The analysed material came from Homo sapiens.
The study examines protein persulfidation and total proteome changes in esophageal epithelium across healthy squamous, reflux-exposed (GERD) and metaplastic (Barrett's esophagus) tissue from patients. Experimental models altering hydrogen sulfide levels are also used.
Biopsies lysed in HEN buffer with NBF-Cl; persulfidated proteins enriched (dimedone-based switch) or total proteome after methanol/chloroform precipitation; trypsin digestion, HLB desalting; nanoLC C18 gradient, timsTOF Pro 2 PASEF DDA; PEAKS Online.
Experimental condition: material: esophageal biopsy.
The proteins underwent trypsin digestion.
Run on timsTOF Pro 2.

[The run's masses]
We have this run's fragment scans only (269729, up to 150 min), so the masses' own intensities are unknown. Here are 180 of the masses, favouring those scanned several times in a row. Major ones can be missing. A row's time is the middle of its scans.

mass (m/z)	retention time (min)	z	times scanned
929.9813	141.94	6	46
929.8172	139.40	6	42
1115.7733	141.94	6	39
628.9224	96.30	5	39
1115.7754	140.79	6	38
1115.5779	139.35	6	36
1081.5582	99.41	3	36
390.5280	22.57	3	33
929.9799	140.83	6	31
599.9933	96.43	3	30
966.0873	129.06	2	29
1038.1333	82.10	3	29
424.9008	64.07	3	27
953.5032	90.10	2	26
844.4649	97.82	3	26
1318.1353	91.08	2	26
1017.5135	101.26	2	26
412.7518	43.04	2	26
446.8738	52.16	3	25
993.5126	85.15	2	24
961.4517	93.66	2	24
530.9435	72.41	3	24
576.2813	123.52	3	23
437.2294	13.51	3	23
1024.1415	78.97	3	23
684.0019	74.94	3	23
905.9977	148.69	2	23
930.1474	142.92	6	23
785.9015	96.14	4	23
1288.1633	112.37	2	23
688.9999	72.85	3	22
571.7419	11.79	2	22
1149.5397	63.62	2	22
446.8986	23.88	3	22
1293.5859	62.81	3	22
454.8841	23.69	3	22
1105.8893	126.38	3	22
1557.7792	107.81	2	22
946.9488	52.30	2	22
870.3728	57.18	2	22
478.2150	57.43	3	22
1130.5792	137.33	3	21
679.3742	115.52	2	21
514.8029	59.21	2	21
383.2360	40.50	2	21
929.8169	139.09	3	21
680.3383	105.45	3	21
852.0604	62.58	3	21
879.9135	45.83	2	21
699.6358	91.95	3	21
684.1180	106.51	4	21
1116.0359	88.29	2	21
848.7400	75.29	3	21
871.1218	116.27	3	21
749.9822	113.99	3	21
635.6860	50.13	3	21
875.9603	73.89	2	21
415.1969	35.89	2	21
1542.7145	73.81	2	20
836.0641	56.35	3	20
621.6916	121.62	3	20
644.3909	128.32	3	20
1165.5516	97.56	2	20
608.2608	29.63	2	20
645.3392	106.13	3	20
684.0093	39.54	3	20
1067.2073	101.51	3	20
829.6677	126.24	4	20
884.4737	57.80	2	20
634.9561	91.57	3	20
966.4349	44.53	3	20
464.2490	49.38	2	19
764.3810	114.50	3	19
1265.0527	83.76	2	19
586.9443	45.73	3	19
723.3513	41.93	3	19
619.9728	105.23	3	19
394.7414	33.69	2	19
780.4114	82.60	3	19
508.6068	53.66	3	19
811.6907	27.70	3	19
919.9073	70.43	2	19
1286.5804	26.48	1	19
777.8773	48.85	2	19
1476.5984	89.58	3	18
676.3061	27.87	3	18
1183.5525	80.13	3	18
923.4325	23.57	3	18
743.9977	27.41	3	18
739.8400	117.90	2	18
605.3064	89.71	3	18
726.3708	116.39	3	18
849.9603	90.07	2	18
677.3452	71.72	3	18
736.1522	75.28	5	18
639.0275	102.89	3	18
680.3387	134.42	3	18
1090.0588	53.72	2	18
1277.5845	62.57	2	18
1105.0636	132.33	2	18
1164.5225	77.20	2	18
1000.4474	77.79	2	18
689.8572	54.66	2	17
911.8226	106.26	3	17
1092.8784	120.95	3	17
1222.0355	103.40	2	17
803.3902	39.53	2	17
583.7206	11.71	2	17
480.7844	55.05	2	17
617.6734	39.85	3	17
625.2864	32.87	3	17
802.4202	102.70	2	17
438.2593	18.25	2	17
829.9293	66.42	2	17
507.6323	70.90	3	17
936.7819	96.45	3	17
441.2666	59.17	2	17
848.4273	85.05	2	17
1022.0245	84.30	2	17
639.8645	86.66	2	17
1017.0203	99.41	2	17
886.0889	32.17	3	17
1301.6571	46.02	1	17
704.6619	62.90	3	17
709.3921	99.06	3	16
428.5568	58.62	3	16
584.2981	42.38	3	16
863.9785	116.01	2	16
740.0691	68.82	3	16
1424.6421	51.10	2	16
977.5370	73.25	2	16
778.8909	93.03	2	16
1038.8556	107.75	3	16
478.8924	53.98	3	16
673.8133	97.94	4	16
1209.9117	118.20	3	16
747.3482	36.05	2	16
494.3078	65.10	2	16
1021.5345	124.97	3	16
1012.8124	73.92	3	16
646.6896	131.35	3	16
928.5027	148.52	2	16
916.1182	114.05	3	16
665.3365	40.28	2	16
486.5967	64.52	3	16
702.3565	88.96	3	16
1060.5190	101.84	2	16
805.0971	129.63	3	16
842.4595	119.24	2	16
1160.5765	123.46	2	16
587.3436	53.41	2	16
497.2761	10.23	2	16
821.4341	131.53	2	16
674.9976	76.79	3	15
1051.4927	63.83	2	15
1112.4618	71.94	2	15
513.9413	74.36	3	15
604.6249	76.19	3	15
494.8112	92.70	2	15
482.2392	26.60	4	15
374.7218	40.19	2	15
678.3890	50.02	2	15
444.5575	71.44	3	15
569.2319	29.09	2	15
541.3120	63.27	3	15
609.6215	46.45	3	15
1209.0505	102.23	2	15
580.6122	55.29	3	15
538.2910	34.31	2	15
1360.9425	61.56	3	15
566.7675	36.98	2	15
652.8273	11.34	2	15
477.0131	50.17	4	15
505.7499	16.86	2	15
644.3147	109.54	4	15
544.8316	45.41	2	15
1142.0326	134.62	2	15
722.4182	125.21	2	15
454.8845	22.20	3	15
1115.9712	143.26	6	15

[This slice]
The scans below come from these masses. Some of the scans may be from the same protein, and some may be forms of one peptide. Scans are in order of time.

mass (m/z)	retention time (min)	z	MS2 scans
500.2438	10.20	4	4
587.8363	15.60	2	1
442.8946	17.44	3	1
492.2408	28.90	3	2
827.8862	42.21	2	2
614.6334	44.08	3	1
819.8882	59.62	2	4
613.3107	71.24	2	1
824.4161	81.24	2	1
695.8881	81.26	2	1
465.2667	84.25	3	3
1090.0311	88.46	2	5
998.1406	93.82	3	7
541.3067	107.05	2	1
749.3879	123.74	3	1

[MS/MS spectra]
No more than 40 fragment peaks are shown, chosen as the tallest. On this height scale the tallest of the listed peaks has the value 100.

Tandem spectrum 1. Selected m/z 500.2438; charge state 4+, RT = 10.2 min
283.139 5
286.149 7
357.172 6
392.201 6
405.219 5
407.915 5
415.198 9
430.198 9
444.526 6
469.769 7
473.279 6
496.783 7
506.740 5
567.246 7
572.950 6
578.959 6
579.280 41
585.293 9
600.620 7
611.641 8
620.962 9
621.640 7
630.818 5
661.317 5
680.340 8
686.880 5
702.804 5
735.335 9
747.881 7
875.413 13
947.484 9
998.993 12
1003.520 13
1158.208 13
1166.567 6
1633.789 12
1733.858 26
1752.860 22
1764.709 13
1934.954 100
Putative IDs: none found

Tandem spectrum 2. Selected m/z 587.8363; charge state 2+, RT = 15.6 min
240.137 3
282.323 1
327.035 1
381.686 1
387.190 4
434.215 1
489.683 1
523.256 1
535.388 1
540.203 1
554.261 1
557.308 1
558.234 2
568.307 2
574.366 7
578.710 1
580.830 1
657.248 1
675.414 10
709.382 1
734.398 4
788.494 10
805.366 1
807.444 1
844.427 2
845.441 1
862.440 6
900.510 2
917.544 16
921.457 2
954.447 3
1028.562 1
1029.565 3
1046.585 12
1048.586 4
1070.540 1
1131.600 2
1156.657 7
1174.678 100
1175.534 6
Putative IDs:
#1 KEEITGTLRK: confident
Peaks accounted for:
b2-H2O: 240.137
b3: 387.190
y5: 574.366
y6: 675.414
y7: 788.494
y8-NH3: 900.510
y8: 917.544
b9: 1028.562
y9-NH3: 1029.565
y9: 1046.585
precursor: 1174.678

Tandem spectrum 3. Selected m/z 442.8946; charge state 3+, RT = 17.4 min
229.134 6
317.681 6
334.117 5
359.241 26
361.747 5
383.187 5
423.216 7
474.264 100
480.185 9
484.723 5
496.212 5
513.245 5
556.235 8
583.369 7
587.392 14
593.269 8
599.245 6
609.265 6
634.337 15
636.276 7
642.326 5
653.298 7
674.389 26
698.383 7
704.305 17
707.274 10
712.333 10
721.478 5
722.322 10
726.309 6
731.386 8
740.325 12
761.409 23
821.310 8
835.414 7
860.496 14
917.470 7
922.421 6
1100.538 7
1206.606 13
Putative IDs:
#1 NKHGESSLDIAR: probable
Peaks accounted for:
y2-NH3: 229.134
y3: 359.241
y4: 474.264
b9++: 484.723
b6-NH3: 636.276
b6: 653.298
y6: 674.389
a7: 712.333
b7-H2O: 722.322
b7: 740.325
y7: 761.409
b8-H2O: 835.414

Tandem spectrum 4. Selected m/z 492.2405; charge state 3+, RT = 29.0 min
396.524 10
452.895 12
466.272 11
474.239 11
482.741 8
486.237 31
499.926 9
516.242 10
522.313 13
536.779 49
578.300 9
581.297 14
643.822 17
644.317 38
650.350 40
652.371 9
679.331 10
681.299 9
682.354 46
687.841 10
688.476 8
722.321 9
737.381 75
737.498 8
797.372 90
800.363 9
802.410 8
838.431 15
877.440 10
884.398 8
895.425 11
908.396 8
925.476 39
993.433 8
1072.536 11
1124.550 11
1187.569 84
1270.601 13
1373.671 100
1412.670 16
Putative IDs:
#1 TSVDFKDTDYKR: confident
Peaks accounted for:
y3: 466.272
precursor-H2O+++: 486.237
y8++: 536.779
y4: 581.297
y10++: 643.822
y5: 682.354
y6: 797.372
y7: 925.476
y8: 1072.536
y9: 1187.569
y11: 1373.671

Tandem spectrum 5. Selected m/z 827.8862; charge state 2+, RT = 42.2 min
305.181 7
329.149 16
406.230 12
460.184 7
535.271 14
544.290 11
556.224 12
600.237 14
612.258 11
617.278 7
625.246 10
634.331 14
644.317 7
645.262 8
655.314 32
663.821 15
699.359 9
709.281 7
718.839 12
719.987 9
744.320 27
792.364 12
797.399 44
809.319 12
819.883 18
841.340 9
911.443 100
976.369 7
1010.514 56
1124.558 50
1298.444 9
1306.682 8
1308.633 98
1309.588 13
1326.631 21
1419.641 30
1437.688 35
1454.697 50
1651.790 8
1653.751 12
Putative IDs:
#1 AEQW[Oxidation]NVNYVETSAK: probable
Peaks accounted for:
y3: 305.181
b3: 329.149
y4: 406.230
int EQW[Oxidation]: 460.184
y5: 535.271
y6: 634.331
b5: 645.262
y11-NH3++: 655.314
y11++: 663.821
y12-H2O++: 718.839
b6: 744.320
y13++: 792.364
y7: 797.399
b7-NH3: 841.340
y8: 911.443
y9: 1010.514
y10: 1124.558
y11-H2O: 1308.633
y11-NH3: 1309.588
y11: 1326.631
b12-H2O: 1419.641
y12-NH3: 1437.688
y12: 1454.697

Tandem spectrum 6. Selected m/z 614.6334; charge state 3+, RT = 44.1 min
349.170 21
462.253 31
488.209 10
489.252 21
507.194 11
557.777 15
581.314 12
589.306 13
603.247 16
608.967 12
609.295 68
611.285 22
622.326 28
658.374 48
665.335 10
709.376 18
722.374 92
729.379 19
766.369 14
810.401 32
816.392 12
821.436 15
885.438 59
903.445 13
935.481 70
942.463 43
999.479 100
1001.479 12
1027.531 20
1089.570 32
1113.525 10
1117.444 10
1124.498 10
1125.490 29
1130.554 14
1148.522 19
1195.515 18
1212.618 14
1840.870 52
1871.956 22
Putative IDs:
#1 KSLGDDISSETSGDFRK: probable
Peaks accounted for:
precursor-NH3+++: 608.967
y5: 622.326
y6: 709.376
b7: 729.379
y7: 810.401
b9-H2O: 885.438
b9: 903.445
y10: 1113.525
Probably mixed in: NDGGYLM[Oxidation]IDSK, charge 2, m/z 614.78; its peaks: y3 349.170, y5 609.295, y6 722.374, y8 942.463, y9 999.479

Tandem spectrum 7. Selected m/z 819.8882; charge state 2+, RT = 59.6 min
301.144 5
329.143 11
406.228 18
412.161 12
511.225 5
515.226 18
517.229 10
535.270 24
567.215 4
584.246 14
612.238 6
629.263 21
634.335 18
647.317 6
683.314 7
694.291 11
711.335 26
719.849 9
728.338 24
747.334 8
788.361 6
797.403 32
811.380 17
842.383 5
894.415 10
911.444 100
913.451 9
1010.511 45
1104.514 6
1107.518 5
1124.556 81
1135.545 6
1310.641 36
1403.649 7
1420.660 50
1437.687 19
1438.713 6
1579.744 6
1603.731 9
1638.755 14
Relative to scan 5, the neutral mass is about 16.00 Da lighter. Shared peaks include that scan's b3, y4, y5, y6, y7, y8, y9 and y10. Moved by the same mass: that scan's b5 to 629.263, b6 to 728.338, y11 to 1310.641, y12 to 1438.713.
Putative IDs:
#1 AEQWNVNYVETSAK: confident
Peaks accounted for:
b3: 329.143
y4: 406.228
b4: 515.226
y5: 535.270
b5-NH3: 612.238
b5: 629.263
y6: 634.335
y11-NH3++: 647.317
y12-NH3++: 711.335
y12++: 719.849
b6: 728.338
y7: 797.403
precursor-NH3++: 811.380
b7: 842.383
y8-NH3: 894.415
y8: 911.444
y9: 1010.511
b9: 1104.514
y10-NH3: 1107.518
y10: 1124.556
y11: 1310.641
b12-H2O: 1403.649
y12-H2O: 1420.660
y12: 1438.713

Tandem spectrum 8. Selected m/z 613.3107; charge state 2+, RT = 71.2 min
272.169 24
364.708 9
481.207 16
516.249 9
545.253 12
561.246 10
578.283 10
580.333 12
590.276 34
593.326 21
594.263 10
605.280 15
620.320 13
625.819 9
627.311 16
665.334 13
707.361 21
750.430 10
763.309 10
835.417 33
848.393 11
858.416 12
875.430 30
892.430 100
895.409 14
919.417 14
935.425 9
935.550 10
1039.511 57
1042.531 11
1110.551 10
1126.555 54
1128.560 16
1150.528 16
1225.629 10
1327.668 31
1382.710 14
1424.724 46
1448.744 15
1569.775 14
Putative IDs:
#1 VSFGQNFDALK: confident
Peaks accounted for:
y5: 593.326
y6: 707.361
y7: 835.417
y8-NH3: 875.430
y8: 892.430
b8: 895.409
y9: 1039.511
y10: 1126.555

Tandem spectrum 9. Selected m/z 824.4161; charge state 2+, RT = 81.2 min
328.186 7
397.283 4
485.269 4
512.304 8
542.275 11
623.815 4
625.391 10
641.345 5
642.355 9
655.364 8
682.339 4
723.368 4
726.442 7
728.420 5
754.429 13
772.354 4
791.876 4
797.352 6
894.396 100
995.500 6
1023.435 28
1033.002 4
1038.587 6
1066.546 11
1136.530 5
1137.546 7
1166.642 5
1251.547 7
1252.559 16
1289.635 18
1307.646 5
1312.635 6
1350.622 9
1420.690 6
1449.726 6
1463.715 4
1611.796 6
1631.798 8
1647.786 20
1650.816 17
Putative IDs:
#1 AILVDLEPGTM[Dioxidation]DSVR: probable
Peaks accounted for:
int LVD: 328.186
b4: 397.283
b5: 512.304
b6: 625.391
a7: 726.442
b7: 754.429
y7: 797.352
y8: 894.396
y9: 1023.435
y10: 1136.530
y11: 1251.547
y12: 1350.622
y13: 1463.715

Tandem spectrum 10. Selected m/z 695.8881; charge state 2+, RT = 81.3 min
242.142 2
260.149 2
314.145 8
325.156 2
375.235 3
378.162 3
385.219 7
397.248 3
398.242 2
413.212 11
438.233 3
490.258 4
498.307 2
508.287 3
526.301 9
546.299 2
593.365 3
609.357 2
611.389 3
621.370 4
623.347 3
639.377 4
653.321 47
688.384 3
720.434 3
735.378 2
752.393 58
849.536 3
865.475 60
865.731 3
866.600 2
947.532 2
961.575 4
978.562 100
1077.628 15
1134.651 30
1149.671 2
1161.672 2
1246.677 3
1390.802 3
Putative IDs:
#1 GAQGVILVYDVTR: confident
Peaks accounted for:
b4: 314.145
y3: 375.235
int VYD: 378.162
a5: 385.219
int QGVI: 398.242
b5: 413.212
y4: 490.258
b6-H2O: 508.287
b6: 526.301
a7: 611.389
b7-H2O: 621.370
y11-NH3++: 623.347
b7: 639.377
y5: 653.321
b8-H2O: 720.434
y6: 752.393
y7: 865.475
y8: 978.562
y9: 1077.628
y10: 1134.651

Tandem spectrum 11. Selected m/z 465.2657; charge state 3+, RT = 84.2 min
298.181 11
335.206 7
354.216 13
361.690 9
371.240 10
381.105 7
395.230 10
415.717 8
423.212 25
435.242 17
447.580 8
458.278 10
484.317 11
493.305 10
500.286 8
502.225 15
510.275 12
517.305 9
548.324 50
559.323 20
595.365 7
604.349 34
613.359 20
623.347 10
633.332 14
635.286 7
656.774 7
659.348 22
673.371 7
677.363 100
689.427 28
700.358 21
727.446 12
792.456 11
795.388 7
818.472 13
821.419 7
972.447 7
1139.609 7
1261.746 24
Putative IDs:
#1 LKFSQIELM[Oxidation]LR: probable
Peaks accounted for:
b3-H2O: 371.240
y3: 435.242
b4-H2O: 458.278
y4: 548.324
b5: 604.349
y5-H2O: 659.348
y5: 677.363

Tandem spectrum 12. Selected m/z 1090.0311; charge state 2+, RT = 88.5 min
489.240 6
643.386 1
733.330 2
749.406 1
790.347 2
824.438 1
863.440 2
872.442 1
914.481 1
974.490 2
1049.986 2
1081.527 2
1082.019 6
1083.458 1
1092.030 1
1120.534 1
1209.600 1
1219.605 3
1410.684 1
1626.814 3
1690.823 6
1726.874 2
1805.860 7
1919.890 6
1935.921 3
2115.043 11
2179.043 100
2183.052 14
Putative IDs:
#1 MLLDPM[Dioxidation]GGIVM[Oxidation]TNDGNAILR: unlikely
#2 M[Dioxidation]LLDPMGGIVM[Oxidation]TNDGNAILR: unlikely
Peaks accounted for, taking the likeliest candidate:
y6: 643.386
b6: 733.330
b7: 790.347
y8: 872.442
precursor-NH3++: 1081.527
y10: 1120.534
y11: 1219.605
precursor: 2179.043

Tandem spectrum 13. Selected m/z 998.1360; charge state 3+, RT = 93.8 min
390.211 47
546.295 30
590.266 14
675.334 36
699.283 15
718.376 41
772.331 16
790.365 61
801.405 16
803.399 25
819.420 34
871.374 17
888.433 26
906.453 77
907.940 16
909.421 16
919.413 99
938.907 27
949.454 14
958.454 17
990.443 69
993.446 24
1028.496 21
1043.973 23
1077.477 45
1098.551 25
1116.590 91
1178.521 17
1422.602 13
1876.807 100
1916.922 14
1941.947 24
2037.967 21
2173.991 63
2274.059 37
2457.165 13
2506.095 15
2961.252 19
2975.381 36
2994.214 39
Putative IDs:
#1 VLDNYLTSPLPEEVDETSAEDEGVSQR: confident
Peaks accounted for:
y3: 390.211
y5: 546.295
y6: 675.334
int PEEVDE: 699.283
b6: 718.376
y7: 790.365
b7-H2O: 801.405
b7: 819.420
b8-H2O: 888.433
b8: 906.453
y8: 919.413
y17++: 938.907
y9: 990.443
y19++: 1043.973
y10: 1077.477
b10: 1116.590
y11: 1178.521
y13: 1422.602
y17: 1876.807
y20: 2173.991

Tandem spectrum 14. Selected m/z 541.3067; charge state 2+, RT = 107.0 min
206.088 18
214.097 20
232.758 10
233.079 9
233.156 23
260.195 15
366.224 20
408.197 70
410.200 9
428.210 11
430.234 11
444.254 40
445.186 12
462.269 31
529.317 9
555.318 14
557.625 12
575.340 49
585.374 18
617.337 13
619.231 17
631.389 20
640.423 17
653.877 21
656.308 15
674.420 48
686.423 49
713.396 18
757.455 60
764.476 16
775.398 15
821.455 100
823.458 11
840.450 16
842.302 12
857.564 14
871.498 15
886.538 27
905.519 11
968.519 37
Putative IDs:
#1 LFM[Oxidation]VLW[Oxidation]LK: probable
Peaks accounted for:
y2: 260.195
b3: 408.197
y3: 462.269
y5: 674.420
y6-CH4SO: 757.455
y6: 821.455
b7-CH4SO: 871.498
y7: 968.519

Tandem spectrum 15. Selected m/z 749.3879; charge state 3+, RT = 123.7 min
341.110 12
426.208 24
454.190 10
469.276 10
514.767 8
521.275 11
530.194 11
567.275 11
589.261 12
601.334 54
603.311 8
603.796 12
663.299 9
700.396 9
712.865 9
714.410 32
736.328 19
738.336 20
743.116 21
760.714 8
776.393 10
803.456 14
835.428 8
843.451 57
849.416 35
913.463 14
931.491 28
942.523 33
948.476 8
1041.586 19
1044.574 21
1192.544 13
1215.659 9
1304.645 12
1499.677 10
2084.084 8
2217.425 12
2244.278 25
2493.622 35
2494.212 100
Putative IDs:
#1 IM[Oxidation]QEAFLVQEVVELPVTER: confident
Peaks accounted for:
b5: 589.261
y6: 714.410
b6: 736.328
y7: 843.451
b7: 849.416
y8: 942.523
b8: 948.476
y9: 1041.586
b11: 1304.645

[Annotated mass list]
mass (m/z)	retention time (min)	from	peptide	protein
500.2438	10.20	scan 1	no label	-
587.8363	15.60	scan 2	KEEITGTLRK	TLN1
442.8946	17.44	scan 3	NKHGESSLDIAR	ANKRD22
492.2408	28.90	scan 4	TSVDFKDTDYKR	NT5C2
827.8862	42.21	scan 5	AEQW[Oxidation]NVNYVETSAK	RALA
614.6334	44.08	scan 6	KSLGDDISSETSGDFRK	ANXA3
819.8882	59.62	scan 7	AEQWNVNYVETSAK	RALA
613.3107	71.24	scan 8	VSFGQNFDALK	COL6A5
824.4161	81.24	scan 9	AILVDLEPGTM[Dioxidation]DSVR	TUBB (or a close relative)
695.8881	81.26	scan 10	GAQGVILVYDVTR	RAB18
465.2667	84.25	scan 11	LKFSQIELM[Oxidation]LR	ANKRD22
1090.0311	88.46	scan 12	MLLDPM[Dioxidation]GGIVM[Oxidation]TNDGNAILR (only a guess)	CCT3, if the peptide is right
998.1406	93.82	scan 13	VLDNYLTSPLPEEVDETSAEDEGVSQR	CLIC1
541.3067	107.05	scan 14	LFM[Oxidation]VLW[Oxidation]LK	CLIC1
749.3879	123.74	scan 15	IM[Oxidation]QEAFLVQEVVELPVTER	TBC1D10A

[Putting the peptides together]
- Scans 3 and 11: 2 peptides of Ankyrin repeat domain-containing protein 22 (ANKRD22, Q5VYY1). These scans cover residues 165-176 and 178-188 of its 191 residues.
- Scans 13 and 14: 2 peptides of Chloride intracellular channel protein 1 (CLIC1, O00299). These scans cover residues 30-37 and 139-165 of its 241 residues.